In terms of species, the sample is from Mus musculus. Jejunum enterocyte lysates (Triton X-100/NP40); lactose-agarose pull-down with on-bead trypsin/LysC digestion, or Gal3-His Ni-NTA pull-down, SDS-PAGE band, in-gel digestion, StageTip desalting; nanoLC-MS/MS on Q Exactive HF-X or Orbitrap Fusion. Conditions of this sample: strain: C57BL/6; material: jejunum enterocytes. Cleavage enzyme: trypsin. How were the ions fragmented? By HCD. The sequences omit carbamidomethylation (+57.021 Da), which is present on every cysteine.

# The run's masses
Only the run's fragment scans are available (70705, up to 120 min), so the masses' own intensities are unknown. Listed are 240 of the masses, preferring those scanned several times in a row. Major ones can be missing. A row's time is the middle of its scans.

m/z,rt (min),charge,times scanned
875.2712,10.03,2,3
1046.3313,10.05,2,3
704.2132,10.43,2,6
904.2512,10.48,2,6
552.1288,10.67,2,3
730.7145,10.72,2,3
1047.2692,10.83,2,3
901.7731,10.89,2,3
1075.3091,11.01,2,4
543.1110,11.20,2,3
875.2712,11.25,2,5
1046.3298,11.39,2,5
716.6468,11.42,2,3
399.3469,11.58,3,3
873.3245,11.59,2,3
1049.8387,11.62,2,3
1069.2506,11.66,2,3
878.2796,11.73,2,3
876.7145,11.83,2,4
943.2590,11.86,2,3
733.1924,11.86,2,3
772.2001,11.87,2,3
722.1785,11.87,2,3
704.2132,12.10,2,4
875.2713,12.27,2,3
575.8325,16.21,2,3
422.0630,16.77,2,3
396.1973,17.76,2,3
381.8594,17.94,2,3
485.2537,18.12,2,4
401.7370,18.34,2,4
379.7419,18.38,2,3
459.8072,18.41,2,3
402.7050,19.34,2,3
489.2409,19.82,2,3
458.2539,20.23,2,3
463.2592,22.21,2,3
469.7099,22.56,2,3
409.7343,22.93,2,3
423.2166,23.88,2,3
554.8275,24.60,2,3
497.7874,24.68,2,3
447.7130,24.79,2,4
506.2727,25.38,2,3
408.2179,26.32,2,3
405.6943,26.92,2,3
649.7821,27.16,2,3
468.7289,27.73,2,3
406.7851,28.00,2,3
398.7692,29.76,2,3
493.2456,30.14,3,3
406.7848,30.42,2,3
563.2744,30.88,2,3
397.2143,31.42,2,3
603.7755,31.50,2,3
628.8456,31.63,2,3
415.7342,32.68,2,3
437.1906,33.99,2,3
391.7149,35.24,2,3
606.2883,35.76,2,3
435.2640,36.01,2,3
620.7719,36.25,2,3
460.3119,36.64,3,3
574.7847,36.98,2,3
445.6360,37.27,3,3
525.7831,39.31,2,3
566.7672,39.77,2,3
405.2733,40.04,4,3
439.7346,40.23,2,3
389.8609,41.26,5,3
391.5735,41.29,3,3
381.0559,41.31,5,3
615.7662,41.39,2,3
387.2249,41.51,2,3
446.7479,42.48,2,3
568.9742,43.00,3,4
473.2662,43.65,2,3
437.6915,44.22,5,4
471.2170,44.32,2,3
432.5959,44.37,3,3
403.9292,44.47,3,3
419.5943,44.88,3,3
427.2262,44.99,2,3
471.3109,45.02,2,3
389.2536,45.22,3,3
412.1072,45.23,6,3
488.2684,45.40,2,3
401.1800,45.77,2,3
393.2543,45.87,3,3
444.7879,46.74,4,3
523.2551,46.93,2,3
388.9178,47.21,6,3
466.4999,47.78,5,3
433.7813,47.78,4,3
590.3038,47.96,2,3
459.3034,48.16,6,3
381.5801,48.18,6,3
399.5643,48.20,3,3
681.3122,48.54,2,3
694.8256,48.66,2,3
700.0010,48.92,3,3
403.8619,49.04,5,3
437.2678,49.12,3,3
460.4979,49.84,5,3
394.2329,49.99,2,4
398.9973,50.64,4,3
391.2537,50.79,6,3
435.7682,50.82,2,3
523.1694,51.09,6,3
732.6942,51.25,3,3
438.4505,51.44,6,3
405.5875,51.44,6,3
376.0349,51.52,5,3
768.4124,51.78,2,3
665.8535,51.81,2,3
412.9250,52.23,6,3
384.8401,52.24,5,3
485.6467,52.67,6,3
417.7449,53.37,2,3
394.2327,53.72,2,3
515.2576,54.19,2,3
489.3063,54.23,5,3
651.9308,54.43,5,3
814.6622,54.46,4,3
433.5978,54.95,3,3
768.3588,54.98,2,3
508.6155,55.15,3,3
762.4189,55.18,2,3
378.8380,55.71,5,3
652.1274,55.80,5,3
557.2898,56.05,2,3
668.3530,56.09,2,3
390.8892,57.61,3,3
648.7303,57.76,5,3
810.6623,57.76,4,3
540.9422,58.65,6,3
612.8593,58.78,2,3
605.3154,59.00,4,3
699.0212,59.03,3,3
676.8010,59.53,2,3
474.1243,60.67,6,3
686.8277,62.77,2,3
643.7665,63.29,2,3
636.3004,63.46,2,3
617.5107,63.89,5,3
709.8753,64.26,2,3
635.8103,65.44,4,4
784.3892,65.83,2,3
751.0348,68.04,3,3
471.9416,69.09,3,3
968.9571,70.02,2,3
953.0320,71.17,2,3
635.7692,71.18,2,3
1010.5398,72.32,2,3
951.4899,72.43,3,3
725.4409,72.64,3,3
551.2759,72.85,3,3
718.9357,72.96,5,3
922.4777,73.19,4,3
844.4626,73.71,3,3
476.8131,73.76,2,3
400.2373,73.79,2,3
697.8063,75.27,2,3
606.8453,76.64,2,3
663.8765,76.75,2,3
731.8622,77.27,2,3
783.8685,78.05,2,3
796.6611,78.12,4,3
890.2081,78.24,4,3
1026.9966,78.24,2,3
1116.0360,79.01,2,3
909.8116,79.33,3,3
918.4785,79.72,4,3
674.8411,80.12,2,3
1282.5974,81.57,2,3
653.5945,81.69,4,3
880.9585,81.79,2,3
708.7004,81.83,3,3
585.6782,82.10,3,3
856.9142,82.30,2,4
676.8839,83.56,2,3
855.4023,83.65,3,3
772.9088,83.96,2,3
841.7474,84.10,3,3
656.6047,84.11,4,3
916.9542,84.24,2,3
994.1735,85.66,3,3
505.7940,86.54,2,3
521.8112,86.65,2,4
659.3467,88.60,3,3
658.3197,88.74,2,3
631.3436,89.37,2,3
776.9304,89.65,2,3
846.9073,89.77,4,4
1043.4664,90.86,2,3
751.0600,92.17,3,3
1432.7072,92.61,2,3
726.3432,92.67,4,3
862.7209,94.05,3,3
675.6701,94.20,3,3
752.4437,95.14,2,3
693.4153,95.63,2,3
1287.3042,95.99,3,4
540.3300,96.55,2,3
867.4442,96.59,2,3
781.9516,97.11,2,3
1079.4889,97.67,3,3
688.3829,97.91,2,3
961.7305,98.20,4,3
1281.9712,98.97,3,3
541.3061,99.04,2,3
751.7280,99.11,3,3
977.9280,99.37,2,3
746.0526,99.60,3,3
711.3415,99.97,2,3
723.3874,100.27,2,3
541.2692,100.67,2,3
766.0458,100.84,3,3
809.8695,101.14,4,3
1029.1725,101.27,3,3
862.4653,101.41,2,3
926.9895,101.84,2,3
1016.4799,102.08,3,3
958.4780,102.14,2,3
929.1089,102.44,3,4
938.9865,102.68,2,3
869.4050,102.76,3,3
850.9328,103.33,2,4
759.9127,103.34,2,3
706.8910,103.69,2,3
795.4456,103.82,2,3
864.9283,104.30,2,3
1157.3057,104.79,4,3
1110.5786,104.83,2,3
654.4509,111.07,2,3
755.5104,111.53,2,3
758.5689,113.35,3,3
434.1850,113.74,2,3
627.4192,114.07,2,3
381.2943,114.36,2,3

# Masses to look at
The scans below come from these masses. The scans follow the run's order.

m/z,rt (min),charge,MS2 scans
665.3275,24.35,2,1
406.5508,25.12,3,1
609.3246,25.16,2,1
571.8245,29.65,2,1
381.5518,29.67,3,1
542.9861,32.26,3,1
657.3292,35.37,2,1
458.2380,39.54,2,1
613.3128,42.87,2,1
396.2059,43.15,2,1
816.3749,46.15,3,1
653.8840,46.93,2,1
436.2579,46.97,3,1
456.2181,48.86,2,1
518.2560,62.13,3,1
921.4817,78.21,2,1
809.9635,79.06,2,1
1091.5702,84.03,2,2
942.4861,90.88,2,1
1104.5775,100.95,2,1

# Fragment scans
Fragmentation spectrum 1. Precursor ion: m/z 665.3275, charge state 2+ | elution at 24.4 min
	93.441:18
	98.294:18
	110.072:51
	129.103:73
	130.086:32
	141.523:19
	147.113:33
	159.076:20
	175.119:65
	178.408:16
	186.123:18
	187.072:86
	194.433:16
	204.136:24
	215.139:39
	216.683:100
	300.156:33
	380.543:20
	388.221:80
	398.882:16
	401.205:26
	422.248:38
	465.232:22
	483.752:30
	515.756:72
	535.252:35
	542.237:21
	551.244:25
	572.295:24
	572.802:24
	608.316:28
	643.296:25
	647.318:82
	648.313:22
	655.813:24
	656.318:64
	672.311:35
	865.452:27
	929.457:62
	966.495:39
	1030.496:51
Identified fragments: 147.113 is y1 +K | 204.136 is y2 +G | 388.221 is y4 +PS | 535.252 is y5 +M(ox) | 672.311 is y6 +H | 929.457 is y9 +GTV | 465.232 is y9^2+ | 1030.496 is y10 +T | 515.756 is y10^2+ | 572.295 is y11^2+ +I | 187.072 is b2 +GE | 300.156 is b3 +I | 401.205 is b4 +T | 129.103 is y1-H2O | 130.086 is y1-NH3 | 186.123 is y2-H2O | 608.316 is y6-CH4SO | 865.452 is y9-CH4SO | 483.752 is y10-CH4SO^2+ | 159.076 is a2 | 656.318 is prec-H2O^2+ | 215.139 is int IT | 110.072 is imm(H)
Leading candidate: GEITGTVHM(ox)PSGK, probability 99%

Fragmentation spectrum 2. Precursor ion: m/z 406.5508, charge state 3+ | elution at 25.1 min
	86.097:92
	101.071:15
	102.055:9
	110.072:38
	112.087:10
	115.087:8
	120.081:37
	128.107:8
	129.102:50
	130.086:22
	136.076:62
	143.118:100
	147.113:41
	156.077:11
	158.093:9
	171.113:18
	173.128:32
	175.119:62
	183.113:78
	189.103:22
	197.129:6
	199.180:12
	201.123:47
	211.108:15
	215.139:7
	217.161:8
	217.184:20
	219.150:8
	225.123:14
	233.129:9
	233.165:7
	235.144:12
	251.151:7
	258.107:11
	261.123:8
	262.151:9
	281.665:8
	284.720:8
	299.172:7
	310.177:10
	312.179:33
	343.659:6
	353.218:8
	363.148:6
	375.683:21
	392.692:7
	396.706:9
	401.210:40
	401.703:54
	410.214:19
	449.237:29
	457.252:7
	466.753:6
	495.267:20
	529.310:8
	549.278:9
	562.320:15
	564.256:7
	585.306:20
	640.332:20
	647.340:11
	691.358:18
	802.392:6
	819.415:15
Identified fragments: 175.119 is y1 +R | 312.179 is y2 +H | 449.237 is y3 +H | 225.123 is y3^2+ | 562.320 is y4 +I | 281.665 is y4^2+ | 691.358 is y5 +E | 819.415 is y6 +Q | 410.214 is y6^2+ | 466.753 is y7^2+ +I | 495.267 is y8^2+ +G | 158.093 is y1-NH3 | 802.392 is y6-NH3 | 401.210 is y6-H2O^2+ | 401.703 is y6-NH3^2+ | 211.108 is b2-H2O | 102.055 is a1 | 201.123 is a2 | 143.118 is int GI-CO | 171.113 is int GI | 251.151 is int IH | 258.107 is int QE | 299.172 is int GIQ | 86.097 is imm(L/I) | 101.071 is imm(Q) | 110.072 is imm(H) | 112.087 is imm(R-NH3)
Leading candidate: EVGIQEIHHR, probability 99%

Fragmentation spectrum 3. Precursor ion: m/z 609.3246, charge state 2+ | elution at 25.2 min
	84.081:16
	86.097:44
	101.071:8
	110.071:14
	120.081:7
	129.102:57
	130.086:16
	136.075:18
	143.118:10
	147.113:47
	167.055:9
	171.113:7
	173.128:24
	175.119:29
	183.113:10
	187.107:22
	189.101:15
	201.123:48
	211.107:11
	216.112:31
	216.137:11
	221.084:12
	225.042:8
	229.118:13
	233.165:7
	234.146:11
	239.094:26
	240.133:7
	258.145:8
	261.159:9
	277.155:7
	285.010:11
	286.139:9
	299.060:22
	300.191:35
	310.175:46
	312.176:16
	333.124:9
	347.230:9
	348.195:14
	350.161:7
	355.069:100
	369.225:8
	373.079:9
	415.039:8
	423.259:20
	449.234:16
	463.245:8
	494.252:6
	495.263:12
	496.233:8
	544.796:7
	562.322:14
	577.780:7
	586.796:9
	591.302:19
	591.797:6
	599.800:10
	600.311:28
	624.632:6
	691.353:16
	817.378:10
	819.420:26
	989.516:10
The same neutral mass as scan 2, at another charge and at about the same time. Shared peaks include that scan's y1, y2, y3, y4, y5, y6 and y8^2+.
Identified fragments: 175.119 is y1 +R | 312.176 is y2 +H | 449.234 is y3 +H | 562.322 is y4 +I | 691.353 is y5 +E | 819.420 is y6 +Q | 989.516 is y8 +GI | 495.263 is y8^2+ | 544.796 is y9^2+ +V | 229.118 is b2 +EV | 286.139 is b3 +G | 211.107 is b2-H2O | 201.123 is a2 | 258.145 is a3 | 600.311 is prec-H2O^2+ | 86.097 is imm(L/I) | 101.071 is imm(Q) | 110.071 is imm(H)
Leading candidate: EVGIQEIHHR, probability 99%

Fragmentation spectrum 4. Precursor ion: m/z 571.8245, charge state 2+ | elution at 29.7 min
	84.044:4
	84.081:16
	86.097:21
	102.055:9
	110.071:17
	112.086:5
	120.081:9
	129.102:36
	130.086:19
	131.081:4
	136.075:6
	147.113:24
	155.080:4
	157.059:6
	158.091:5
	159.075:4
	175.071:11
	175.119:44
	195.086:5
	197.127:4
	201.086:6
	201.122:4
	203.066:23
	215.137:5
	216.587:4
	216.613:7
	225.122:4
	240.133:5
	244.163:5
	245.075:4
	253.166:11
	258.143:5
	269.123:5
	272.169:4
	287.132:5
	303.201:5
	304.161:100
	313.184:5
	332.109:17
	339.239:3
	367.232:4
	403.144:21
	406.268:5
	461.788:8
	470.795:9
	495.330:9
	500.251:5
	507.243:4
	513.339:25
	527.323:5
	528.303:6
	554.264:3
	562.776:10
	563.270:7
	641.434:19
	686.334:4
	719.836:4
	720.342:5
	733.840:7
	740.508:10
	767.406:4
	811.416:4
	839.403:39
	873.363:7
Identified fragments: 147.113 is y1 +K | 303.201 is y3 +GV | 513.339 is y5 +PL | 641.434 is y6 +K | 740.508 is y7 +V | 470.795 is y9^2+ +EA | 528.303 is y10^2+ +D | 203.066 is b2 +SD | 332.109 is b3 +E | 403.144 is b4 +A | 129.102 is y1-H2O | 130.086 is y1-NH3 | 461.788 is y9-H2O^2+ | 175.071 is a2 | 339.239 is int KPL | 367.232 is int PLGV | 84.044 is imm(E-H2O) | 84.081 is imm(K-NH3) | 86.097 is imm(L/I) | 102.055 is imm(E)
Leading candidate: SDEAVKPLGVK, probability 99%

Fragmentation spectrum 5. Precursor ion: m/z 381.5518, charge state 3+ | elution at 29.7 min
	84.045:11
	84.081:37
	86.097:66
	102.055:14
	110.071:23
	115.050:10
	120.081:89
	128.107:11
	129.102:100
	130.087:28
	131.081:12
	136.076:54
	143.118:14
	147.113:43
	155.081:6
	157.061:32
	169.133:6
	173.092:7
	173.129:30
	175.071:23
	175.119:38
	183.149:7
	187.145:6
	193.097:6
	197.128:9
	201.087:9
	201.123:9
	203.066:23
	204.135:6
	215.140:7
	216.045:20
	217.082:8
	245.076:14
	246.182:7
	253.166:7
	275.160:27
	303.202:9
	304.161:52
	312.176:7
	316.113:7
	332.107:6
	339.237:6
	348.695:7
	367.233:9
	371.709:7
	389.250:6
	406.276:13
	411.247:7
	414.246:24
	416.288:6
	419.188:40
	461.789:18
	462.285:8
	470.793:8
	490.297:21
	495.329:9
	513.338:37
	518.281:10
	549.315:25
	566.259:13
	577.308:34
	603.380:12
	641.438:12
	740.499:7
Same neutral mass as scan 4, in a different charge state and at about the same time. Recurring here: that scan's b2, b3, y1, y3, y5, y6, y7 and y9^2+.
Identified fragments: 147.113 is y1 +K | 246.182 is y2 +V | 303.202 is y3 +G | 416.288 is y4 +L | 513.338 is y5 +P | 641.438 is y6 +K | 740.499 is y7 +V | 406.276 is y8^2+ +A | 470.793 is y9^2+ +E | 203.066 is b2 +SD | 332.107 is b3 +E | 129.102 is y1-H2O | 130.087 is y1-NH3 | 461.789 is y9-H2O^2+ | 462.285 is y9-NH3^2+ | 175.071 is a2 | 316.113 is int DEA | 339.237 is int KPL | 367.233 is int PLGV | 84.045 is imm(E-H2O) | 84.081 is imm(K-NH3) | 86.097 is imm(L/I) | 102.055 is imm(E)
Leading candidate: SDEAVKPLGVK, probability 99%

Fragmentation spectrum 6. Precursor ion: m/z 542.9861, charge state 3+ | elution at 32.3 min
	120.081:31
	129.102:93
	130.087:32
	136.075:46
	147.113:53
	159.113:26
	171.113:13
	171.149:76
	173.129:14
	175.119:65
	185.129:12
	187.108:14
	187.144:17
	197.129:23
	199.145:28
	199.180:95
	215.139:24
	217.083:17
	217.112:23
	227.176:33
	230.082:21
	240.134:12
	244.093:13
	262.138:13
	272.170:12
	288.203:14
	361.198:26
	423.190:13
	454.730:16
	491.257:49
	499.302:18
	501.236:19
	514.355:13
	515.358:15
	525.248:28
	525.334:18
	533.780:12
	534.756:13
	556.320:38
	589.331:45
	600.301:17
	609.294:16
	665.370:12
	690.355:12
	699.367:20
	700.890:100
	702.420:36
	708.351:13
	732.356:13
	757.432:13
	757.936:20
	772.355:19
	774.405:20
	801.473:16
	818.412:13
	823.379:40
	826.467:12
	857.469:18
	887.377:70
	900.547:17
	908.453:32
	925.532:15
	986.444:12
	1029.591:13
Identified fragments: 147.113 is y1 +K | 262.138 is y2 +D | 589.331 is y5 +AQK | 702.420 is y6 +I | 801.473 is y7 +V | 900.547 is y8 +V | 1029.591 is y9 +E | 665.370 is y12^2+ +GDK | 700.890 is y13^2+ +A | 757.432 is y14^2+ +I | 227.176 is b2 +II | 826.467 is b8 | 925.532 is b9 +V | 129.102 is y1-H2O | 130.087 is y1-NH3 | 187.108 is y3-NH3^2+ | 199.180 is a2 | 244.093 is int AGD | 757.936 is y14^2+ isotope
Leading candidate: IIAGDKEVVIAQKDK, probability 99%

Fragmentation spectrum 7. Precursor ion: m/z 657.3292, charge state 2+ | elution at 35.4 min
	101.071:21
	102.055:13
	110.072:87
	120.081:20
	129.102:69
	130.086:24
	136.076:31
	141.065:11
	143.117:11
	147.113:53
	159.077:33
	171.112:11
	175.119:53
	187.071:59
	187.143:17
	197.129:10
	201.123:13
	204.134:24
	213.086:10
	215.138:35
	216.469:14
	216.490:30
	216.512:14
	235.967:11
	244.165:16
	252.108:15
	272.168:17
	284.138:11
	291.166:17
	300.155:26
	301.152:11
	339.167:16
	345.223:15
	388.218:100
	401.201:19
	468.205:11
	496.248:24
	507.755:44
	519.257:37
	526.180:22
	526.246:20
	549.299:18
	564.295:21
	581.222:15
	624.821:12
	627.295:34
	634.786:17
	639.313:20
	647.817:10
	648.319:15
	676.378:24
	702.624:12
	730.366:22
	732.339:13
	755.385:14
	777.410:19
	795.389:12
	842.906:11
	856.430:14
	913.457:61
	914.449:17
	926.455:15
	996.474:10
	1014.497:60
Compared with scan 1, this peptide measures about 16.00 Da lighter. The peaks in common include that scan's b2, b3, b4, y1, y2 and y4. Shifted by that mass, divided by the ion's charge: that scan's y5 to 519.257, y9 to 913.457, y10 to 1014.497, y10^2+ to 507.755, y11^2+ to 564.295.
Identified fragments: 147.113 is y1 +K | 204.134 is y2 +G | 291.166 is y3 +S | 388.218 is y4 +P | 519.257 is y5 +M | 755.385 is y7 +VH | 856.430 is y8 +T | 913.457 is y9 +G | 1014.497 is y10 +T | 507.755 is y10^2+ | 564.295 is y11^2+ +I | 187.071 is b2 +GE | 300.155 is b3 +I | 401.201 is b4 +T | 795.389 is b8 | 129.102 is y1-H2O | 130.086 is y1-NH3 | 159.077 is a2 | 648.319 is prec-H2O^2+ | 187.143 is int IT-CO | 197.129 is int IT-H2O | 201.123 is int TV | 215.138 is int IT | 102.055 is imm(E) | 110.072 is imm(H)
Leading candidate: GEITGTVHMPSGK, probability 99%

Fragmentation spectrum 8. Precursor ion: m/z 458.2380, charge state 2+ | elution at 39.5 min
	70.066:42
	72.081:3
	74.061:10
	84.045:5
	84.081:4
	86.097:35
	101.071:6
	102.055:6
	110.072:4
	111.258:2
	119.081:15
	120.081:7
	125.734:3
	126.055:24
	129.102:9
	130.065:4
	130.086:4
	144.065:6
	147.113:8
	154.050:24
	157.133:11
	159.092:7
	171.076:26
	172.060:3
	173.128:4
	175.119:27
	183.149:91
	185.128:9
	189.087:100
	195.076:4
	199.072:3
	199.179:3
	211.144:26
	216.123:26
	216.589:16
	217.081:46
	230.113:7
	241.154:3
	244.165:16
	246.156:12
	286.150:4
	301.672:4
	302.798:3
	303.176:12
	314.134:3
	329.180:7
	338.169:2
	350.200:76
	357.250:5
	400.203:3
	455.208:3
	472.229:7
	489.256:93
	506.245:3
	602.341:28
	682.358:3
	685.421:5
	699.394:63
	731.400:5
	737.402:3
Identified fragments: 175.119 is y1 +R | 303.176 is y2 +Q | 489.256 is y3 +W | 602.341 is y4 +I | 301.672 is y4^2+ | 699.394 is y5 +P | 350.200 is y5^2+ | 217.081 is b2 +SE | 314.134 is b3 +P | 286.150 is y2-NH3 | 472.229 is y3-NH3 | 199.072 is b2-H2O | 189.087 is a2 | 183.149 is int PI-CO | 211.144 is int PI | 70.066 is imm(P) | 84.045 is imm(E-H2O) | 86.097 is imm(L/I) | 101.071 is imm(Q) | 102.055 is imm(E) | 159.092 is imm(W)
Leading candidate: SEPIWQR, probability 99%

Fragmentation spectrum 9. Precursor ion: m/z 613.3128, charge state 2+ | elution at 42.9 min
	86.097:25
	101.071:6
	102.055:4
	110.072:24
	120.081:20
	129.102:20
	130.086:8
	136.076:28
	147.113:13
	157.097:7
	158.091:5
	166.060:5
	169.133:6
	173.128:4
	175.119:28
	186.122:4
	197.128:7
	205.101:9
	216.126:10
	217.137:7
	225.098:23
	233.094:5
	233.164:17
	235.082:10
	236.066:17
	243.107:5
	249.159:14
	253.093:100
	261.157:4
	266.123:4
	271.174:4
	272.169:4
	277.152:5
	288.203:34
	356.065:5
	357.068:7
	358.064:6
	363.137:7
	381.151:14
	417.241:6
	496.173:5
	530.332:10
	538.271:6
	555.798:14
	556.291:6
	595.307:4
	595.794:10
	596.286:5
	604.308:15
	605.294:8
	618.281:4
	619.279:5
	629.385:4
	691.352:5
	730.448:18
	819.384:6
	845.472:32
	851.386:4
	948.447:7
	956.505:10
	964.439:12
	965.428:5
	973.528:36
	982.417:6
Identified fragments: 175.119 is y1 +R | 288.203 is y2 +I | 417.241 is y3 +E | 530.332 is y4 +L | 730.448 is y6 +TV | 845.472 is y7 +D | 973.528 is y8 +Q | 555.798 is y9^2+ +H | 253.093 is b2 +DH | 381.151 is b3 +Q | 496.173 is b4 +D | 158.091 is y1-NH3 | 271.174 is y2-NH3 | 956.505 is y8-NH3 | 235.082 is b2-H2O | 363.137 is b3-H2O | 225.098 is a2 | 604.308 is prec-H2O^2+ | 266.123 is int HQ | 86.097 is imm(L/I) | 101.071 is imm(Q) | 102.055 is imm(E) | 110.072 is imm(H)
Leading candidate: DHQDTVLEIR, probability 99%

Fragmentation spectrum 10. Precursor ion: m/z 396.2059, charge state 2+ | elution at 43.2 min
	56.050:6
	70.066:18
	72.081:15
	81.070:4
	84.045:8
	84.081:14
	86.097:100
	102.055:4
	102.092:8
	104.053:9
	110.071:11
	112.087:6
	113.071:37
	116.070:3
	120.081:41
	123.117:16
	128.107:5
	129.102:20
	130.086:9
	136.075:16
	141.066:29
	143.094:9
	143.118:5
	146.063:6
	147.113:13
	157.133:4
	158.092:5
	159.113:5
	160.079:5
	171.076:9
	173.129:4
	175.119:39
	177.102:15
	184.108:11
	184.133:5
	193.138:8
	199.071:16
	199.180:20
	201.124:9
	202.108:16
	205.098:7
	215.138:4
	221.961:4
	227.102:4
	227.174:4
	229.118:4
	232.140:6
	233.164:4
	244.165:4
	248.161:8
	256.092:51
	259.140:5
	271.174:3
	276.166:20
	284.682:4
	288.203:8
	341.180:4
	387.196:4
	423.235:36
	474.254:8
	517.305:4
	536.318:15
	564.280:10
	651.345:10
Identified fragments: 175.119 is y1 +R | 276.166 is y2 +T | 423.235 is y3 +F | 536.318 is y4 +L | 651.345 is y5 +D | 84.045 is b1 +(+26)-G | 141.066 is b2 +G | 256.092 is b3 +D | 158.092 is y1-NH3 | 259.140 is y2-NH3 | 56.050 is a1 | 113.071 is a2 | 387.196 is prec-H2O^2+ | 201.124 is int DL-CO | 229.118 is int DL | 86.097 is imm(L/I) | 112.087 is imm(R-NH3) | 120.081 is imm(F)
Leading candidate: (+26)-GGDLFTR, probability 85%

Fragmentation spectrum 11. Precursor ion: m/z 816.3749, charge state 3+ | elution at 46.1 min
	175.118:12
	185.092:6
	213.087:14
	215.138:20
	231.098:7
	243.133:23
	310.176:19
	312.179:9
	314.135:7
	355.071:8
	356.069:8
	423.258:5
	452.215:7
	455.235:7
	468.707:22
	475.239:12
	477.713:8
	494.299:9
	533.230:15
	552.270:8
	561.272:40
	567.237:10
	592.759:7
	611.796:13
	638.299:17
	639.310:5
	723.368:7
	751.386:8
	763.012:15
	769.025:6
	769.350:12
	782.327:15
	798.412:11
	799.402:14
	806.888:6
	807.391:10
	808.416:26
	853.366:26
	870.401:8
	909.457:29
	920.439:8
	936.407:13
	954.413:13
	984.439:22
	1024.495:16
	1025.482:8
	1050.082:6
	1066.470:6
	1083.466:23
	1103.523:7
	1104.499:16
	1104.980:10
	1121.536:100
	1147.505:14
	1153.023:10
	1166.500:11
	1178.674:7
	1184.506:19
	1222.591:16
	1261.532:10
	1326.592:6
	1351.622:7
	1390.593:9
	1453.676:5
Identified fragments: 175.118 is y1 +R | 312.179 is y2 +H | 475.239 is y3 +Y | 638.299 is y4 +Y | 751.386 is y5 +L | 808.416 is y6 +G | 909.457 is y7 +T | 455.235 is y7^2+ | 1024.495 is y8 +D | 1121.536 is y9 +P | 561.272 is y9^2+ | 1222.591 is y10 +T | 611.796 is y10^2+ | 1351.622 is y11 +E | 1104.499 is y19^2+ | 1153.023 is y20^2+ +P | 1326.592 is b13 | 1103.523 is y9-H2O | 552.270 is y9-H2O^2+ | 185.092 is int PD-CO | 213.087 is int PD | 231.098 is int TE | 314.135 is int TPD | 452.215 is int PPQE | 567.237 is int PPQED
Leading candidate: AAPPQEDSQATETPDTGLYYHR, probability 99%

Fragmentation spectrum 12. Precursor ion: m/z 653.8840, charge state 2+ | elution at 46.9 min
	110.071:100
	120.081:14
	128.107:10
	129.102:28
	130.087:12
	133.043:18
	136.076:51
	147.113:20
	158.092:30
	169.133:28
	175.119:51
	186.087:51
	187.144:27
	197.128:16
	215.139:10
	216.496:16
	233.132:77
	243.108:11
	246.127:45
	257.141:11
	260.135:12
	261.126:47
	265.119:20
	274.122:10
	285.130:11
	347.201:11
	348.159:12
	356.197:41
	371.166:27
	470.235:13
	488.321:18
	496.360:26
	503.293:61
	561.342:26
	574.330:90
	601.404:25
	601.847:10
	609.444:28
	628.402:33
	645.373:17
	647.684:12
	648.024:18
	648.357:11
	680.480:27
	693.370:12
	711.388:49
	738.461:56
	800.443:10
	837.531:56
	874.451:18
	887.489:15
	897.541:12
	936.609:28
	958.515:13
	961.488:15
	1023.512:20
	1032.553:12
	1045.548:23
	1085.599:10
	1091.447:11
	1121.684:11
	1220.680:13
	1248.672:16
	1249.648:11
Identified fragments: 175.119 is y1 +R | 488.321 is y4 +TLV | 601.404 is y5 +L | 738.461 is y6 +H | 837.531 is y7 +V | 936.609 is y8 +V | 1121.684 is y10 +GQ | 561.342 is y10^2+ | 186.087 is b2 +NA | 243.108 is b3 +G | 371.166 is b4 +Q | 470.235 is b5 +V | 158.092 is a2 | 645.373 is prec-NH3^2+ | 110.071 is imm(H)
Leading candidate: NAGQVVHLTLVR, probability 99%

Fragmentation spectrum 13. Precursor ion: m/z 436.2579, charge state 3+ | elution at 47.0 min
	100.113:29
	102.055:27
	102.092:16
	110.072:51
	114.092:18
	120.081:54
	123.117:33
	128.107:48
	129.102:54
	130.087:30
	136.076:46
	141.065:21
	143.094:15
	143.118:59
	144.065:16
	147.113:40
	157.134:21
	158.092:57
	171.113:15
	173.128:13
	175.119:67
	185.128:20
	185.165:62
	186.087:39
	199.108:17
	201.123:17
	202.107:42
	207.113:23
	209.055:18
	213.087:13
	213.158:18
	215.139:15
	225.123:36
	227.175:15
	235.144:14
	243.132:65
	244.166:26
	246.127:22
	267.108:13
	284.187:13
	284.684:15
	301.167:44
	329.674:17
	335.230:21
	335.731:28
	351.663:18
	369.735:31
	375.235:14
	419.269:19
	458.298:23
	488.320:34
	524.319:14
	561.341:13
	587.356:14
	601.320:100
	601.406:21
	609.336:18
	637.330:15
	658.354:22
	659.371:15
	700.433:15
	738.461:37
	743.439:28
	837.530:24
The same neutral mass as scan 12, at another charge and at about the same time. Shared peaks include that scan's b2, y1, y4, y5, y6, y7 and y10^2+.
Identified fragments: 175.119 is y1 +R | 488.320 is y4 +TLV | 601.406 is y5 +L | 738.461 is y6 +H | 369.735 is y6^2+ | 837.530 is y7 +V | 419.269 is y7^2+ | 561.341 is y10^2+ +GQV | 186.087 is b2 +NA | 524.319 is y9-NH3^2+ | 158.092 is a2 | 110.072 is imm(H)
Leading candidate: NAGQVVHLTLVR, probability 99%

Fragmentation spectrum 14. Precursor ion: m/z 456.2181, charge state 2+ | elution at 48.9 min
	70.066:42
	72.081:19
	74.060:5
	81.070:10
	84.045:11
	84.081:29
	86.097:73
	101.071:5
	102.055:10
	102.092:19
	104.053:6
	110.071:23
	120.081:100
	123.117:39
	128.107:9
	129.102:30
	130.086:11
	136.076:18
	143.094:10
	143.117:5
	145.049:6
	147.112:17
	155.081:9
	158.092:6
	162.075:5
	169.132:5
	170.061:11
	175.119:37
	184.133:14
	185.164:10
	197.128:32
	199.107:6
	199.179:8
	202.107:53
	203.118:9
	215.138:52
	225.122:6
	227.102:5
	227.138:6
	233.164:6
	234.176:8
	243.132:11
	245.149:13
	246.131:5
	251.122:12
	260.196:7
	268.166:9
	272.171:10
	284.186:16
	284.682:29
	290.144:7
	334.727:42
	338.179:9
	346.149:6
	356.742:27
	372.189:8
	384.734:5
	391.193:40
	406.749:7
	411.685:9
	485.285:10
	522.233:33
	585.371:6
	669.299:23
Identified fragments: 175.119 is y1 +R | 290.144 is y2 +D | 391.193 is y3 +T | 522.233 is y4 +M | 669.299 is y5 +F | 243.132 is b2 +EL | 158.092 is y1-NH3 | 225.122 is b2-H2O | 372.189 is b3-H2O | 102.055 is a1 | 215.138 is a2 | 74.060 is imm(T) | 84.045 is imm(E-H2O) | 86.097 is imm(L/I) | 104.053 is imm(M) | 120.081 is imm(F)
Leading candidate: ELFMTDR, probability 95%

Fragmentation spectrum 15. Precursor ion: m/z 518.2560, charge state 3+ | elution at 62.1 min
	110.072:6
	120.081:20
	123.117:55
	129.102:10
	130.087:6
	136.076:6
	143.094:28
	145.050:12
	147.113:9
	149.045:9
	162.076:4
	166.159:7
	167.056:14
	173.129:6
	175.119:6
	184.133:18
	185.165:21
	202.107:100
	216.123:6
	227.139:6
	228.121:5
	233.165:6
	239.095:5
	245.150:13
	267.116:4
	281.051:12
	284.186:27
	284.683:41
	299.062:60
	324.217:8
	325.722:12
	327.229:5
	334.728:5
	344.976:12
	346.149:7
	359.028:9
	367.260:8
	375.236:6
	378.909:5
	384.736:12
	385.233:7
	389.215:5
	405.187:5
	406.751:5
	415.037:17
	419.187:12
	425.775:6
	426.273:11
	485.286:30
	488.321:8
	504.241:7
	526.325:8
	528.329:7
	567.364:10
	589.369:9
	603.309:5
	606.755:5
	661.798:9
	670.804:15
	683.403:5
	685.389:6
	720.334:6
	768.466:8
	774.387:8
Identified fragments: 147.113 is y1 +K | 389.215 is y4 +GNA | 504.241 is y5 +D | 603.309 is y6 +V | 670.804 is y13^2+ | 720.334 is y14^2+ +V | 129.102 is y1-H2O | 130.087 is y1-NH3 | 661.798 is y13-H2O^2+ | 185.165 is a2
Leading candidate: LVSIGAEEIVDGNAK with a calcium ion in place of two protons (+37.947 Da) (unlocalised), probability 40%

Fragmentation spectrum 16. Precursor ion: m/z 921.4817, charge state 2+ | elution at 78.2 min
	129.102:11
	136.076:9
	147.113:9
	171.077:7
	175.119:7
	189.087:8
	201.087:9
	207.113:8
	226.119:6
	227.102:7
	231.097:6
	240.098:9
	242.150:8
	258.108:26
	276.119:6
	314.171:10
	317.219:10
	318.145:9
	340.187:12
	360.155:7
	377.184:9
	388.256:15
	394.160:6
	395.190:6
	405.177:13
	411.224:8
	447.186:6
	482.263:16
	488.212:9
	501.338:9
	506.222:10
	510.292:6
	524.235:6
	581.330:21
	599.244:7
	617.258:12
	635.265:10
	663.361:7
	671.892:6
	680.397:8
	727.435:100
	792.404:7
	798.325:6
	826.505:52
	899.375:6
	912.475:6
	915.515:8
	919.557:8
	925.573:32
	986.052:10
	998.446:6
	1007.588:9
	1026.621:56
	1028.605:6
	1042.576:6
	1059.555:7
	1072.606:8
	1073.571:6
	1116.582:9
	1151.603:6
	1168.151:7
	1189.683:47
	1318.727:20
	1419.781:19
Identified fragments: 147.113 is y1 +K | 317.219 is y3 +AV | 388.256 is y4 +A | 501.338 is y5 +I | 727.435 is y7 +PE | 826.505 is y8 +V | 925.573 is y9 +V | 1026.621 is y10 +T | 1189.683 is y11 +Y | 1318.727 is y12 +E | 1419.781 is y13 +T | 189.087 is b2 +TS | 276.119 is b3 +S | 524.235 is b5 +FT | 129.102 is y1-H2O | 171.077 is b2-H2O | 258.108 is b3-H2O | 405.177 is b4-H2O | 506.222 is b5-H2O | 635.265 is b6-H2O | 798.325 is b7-H2O | 899.375 is b8-H2O | 998.446 is b9-H2O | 912.475 is prec-H2O^2+ | 227.102 is int PE | 231.097 is int TE | 314.171 is int EIA | 340.187 is int PEI | 394.160 is int TEY | 411.224 is int PEIA | 482.263 is int PEIAA | 581.330 is int PEIAAV | 136.076 is imm(Y)
Leading candidate: TSSFTEYTVVPEIAAVK, probability 99%
Probably mixed in: LQVEPAVDTSGVQCYGPGIEGQGVFR (3+, m/z 921.79): 175.119 is y1 | 242.150 is b2 | 663.361 is y6 | 792.404 is y7 | 1059.555 is y10 | 1116.582 is y11

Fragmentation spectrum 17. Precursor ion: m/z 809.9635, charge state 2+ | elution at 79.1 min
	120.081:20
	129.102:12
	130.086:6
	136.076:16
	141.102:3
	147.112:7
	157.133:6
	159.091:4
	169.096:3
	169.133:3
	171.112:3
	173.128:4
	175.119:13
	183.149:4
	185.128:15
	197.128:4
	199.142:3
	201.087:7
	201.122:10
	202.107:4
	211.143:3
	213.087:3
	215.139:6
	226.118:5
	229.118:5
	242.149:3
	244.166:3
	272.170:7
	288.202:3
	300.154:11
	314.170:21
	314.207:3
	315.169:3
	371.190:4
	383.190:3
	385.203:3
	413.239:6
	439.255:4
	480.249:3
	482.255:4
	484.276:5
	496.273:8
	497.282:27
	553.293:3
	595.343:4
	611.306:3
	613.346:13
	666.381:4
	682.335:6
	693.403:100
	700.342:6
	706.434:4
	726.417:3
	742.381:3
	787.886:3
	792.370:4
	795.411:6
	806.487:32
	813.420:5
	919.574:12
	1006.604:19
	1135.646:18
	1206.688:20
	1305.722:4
Identified fragments: 175.119 is y1 +R | 272.170 is y2 +P | 497.282 is y5 +PGA | 693.403 is y7 +PV | 806.487 is y8 +I | 919.574 is y9 +L | 1006.604 is y10 +S | 1135.646 is y11 +E | 1206.688 is y12 +A | 185.128 is b2 +LA | 314.170 is b3 +E | 413.239 is b4 +V | 484.276 is b5 +A | 682.335 is b7-H2O | 157.133 is a2 | 141.102 is int AP-CO | 169.096 is int AP | 169.133 is int PV-CO | 171.112 is int VA | 173.128 is int SL-CO | 183.149 is int IP-CO | 197.128 is int PV | 201.087 is int AE | 201.122 is int SL | 211.143 is int IP | 226.118 is int PGA | 229.118 is int EV | 300.154 is int AEV | 314.207 is int SLI | 371.190 is int AEVA
Leading candidate: LAEVAESLIPVPGAPR, probability 99%

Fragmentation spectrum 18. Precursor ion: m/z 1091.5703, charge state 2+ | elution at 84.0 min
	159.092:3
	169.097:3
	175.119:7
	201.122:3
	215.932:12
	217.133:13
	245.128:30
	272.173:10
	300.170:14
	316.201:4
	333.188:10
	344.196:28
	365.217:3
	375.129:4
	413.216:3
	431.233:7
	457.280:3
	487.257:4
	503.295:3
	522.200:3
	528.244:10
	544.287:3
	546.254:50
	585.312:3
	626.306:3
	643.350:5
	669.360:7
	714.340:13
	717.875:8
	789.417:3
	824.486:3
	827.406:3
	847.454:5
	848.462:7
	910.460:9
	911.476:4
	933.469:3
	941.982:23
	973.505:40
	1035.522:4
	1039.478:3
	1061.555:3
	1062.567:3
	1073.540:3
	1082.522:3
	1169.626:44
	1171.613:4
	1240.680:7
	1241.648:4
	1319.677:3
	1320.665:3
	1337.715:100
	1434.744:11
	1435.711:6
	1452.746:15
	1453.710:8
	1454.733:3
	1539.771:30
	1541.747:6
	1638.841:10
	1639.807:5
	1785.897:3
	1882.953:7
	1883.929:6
Identified fragments: 175.119 is y1 +R | 333.188 is y3 +SA | 503.295 is y5 +AV | 789.417 is y8 +SQA | 973.505 is y10 +PS | 487.257 is y10^2+ | 1169.626 is y12 +PV | 585.312 is y12^2+ | 1240.680 is y13 +A | 1337.715 is y14 +P | 669.360 is y14^2+ | 1452.746 is y15 +D | 1539.771 is y16 +S | 1638.841 is y17 +V | 1785.897 is y18 +F | 1882.953 is y19 +P | 941.982 is y19^2+ | 300.170 is b2 +LW | 544.287 is b4 +PF | 643.350 is b5 +V | 1320.665 is y14-NH3 | 1434.744 is y15-H2O | 1435.711 is y15-NH3 | 717.875 is y15-H2O^2+ | 933.469 is y19-NH3^2+ | 827.406 is b7-H2O | 272.173 is a2 | 169.097 is int PA | 217.133 is int PF-CO | 245.128 is int PF | 344.196 is int PFV | 365.217 is int PAPV | 546.254 is int PFVSD | 159.092 is imm(W)
Leading candidate: LWPFVSDPAPVPSSQAAVSAR, probability 99%

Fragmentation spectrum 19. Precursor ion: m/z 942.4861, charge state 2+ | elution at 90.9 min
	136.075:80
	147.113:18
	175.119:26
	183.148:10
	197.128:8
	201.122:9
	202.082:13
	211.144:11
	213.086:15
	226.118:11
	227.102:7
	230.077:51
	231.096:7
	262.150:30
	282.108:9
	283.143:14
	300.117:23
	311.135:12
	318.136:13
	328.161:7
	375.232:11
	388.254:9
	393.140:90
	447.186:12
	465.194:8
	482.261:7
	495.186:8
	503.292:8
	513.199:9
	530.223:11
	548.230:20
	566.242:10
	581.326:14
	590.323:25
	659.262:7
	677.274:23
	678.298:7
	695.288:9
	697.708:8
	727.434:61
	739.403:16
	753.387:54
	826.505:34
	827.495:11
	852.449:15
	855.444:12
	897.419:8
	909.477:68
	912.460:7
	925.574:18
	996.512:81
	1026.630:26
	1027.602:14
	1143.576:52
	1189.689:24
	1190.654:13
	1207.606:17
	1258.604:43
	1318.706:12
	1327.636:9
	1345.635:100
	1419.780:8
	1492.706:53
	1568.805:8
Against scan 16, the neutral mass is about 42.01 Da heavier. The peaks in common include scan 16's y4, y7, y8, y9, y10, y11, y12 and y13. Shifted by that mass: that scan's b2 to 231.096, b3 to 318.136, b5 to 566.242.
Identified fragments: 147.113 is y1 +K | 388.254 is y4 +AAV | 727.434 is y7 +PEI | 826.505 is y8 +V | 925.574 is y9 +V | 1026.630 is y10 +T | 1189.689 is y11 +Y | 1318.706 is y12 +E | 1419.780 is y13 +T | 231.096 is b2 +(ac)-TS | 318.136 is b3 +S | 465.194 is b4 +F | 566.242 is b5 +T | 695.288 is b6 +E | 213.086 is b2-H2O | 300.117 is b3-H2O | 447.186 is b4-H2O | 548.230 is b5-H2O | 677.274 is b6-H2O | 482.261 is int PEIAA | 581.326 is int PEIAAV | 136.075 is imm(Y)
Leading candidate: (ac)-TSSFTEYTVVPEIAAVK, probability 85%

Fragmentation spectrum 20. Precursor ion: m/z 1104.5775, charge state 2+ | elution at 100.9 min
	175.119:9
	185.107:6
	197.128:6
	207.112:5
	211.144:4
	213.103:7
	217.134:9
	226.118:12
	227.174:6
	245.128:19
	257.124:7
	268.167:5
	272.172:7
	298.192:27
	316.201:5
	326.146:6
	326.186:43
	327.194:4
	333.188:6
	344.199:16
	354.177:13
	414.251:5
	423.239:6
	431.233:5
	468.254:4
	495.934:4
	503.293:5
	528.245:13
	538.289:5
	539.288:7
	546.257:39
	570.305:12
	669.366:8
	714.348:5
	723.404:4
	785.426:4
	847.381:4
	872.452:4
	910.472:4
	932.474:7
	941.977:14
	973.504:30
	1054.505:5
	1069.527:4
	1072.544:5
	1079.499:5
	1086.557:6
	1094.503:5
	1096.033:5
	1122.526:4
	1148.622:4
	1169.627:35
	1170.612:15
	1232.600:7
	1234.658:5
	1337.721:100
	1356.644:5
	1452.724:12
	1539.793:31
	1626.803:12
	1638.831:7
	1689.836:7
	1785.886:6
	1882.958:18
Against scan 18, this peptide measures about 26.01 Da heavier. Shared peaks include that scan's y12, y14, y15, y16, y17, y18, y19 and y19^2+. Moved by the same mass: that scan's b2 to 326.186, b4 to 570.305, b5 to 669.366.
Identified fragments: 175.119 is y1 +R | 333.188 is y3 +SA | 503.293 is y5 +AV | 973.504 is y10 | 1169.627 is y12 +PV | 1337.721 is y14 +PA | 1452.724 is y15 +D | 1539.793 is y16 +S | 1638.831 is y17 +V | 1785.886 is y18 +F | 1882.958 is y19 +P | 941.977 is y19^2+ | 326.186 is b2 +(+26)-LW | 423.239 is b3 +P | 570.305 is b4 +F | 669.366 is b5 +V | 414.251 is y4-H2O | 298.192 is a2 | 197.128 is int PV | 217.134 is int PF-CO | 245.128 is int PF | 268.167 is int APV | 344.199 is int PFV | 546.257 is int PFVSD
Leading candidate: (+26)-LWPFVSDPAPVPSSQAAVSAR, probability 85%

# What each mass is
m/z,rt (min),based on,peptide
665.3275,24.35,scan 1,GEITGTVHM(ox)PSGK
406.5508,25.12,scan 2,EVGIQEIHHR
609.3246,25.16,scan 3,EVGIQEIHHR
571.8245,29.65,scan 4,SDEAVKPLGVK
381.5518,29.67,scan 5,SDEAVKPLGVK
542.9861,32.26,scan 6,IIAGDKEVVIAQKDK
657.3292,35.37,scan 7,GEITGTVHMPSGK
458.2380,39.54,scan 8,SEPIWQR
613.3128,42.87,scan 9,DHQDTVLEIR
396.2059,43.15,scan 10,(+26)-GGDLFTR
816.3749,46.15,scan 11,AAPPQEDSQATETPDTGLYYHR
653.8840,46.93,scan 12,NAGQVVHLTLVR
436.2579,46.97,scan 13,NAGQVVHLTLVR
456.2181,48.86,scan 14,ELFMTDR
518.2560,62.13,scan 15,"LVSIGAEEIVDGNAK, carrying a calcium ion in place of two protons (+37.947 Da) at an undetermined site (only a guess)"
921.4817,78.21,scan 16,TSSFTEYTVVPEIAAVK
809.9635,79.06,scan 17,LAEVAESLIPVPGAPR
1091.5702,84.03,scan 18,LWPFVSDPAPVPSSQAAVSAR
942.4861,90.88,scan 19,(ac)-TSSFTEYTVVPEIAAVK
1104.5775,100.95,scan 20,(+26)-LWPFVSDPAPVPSSQAAVSAR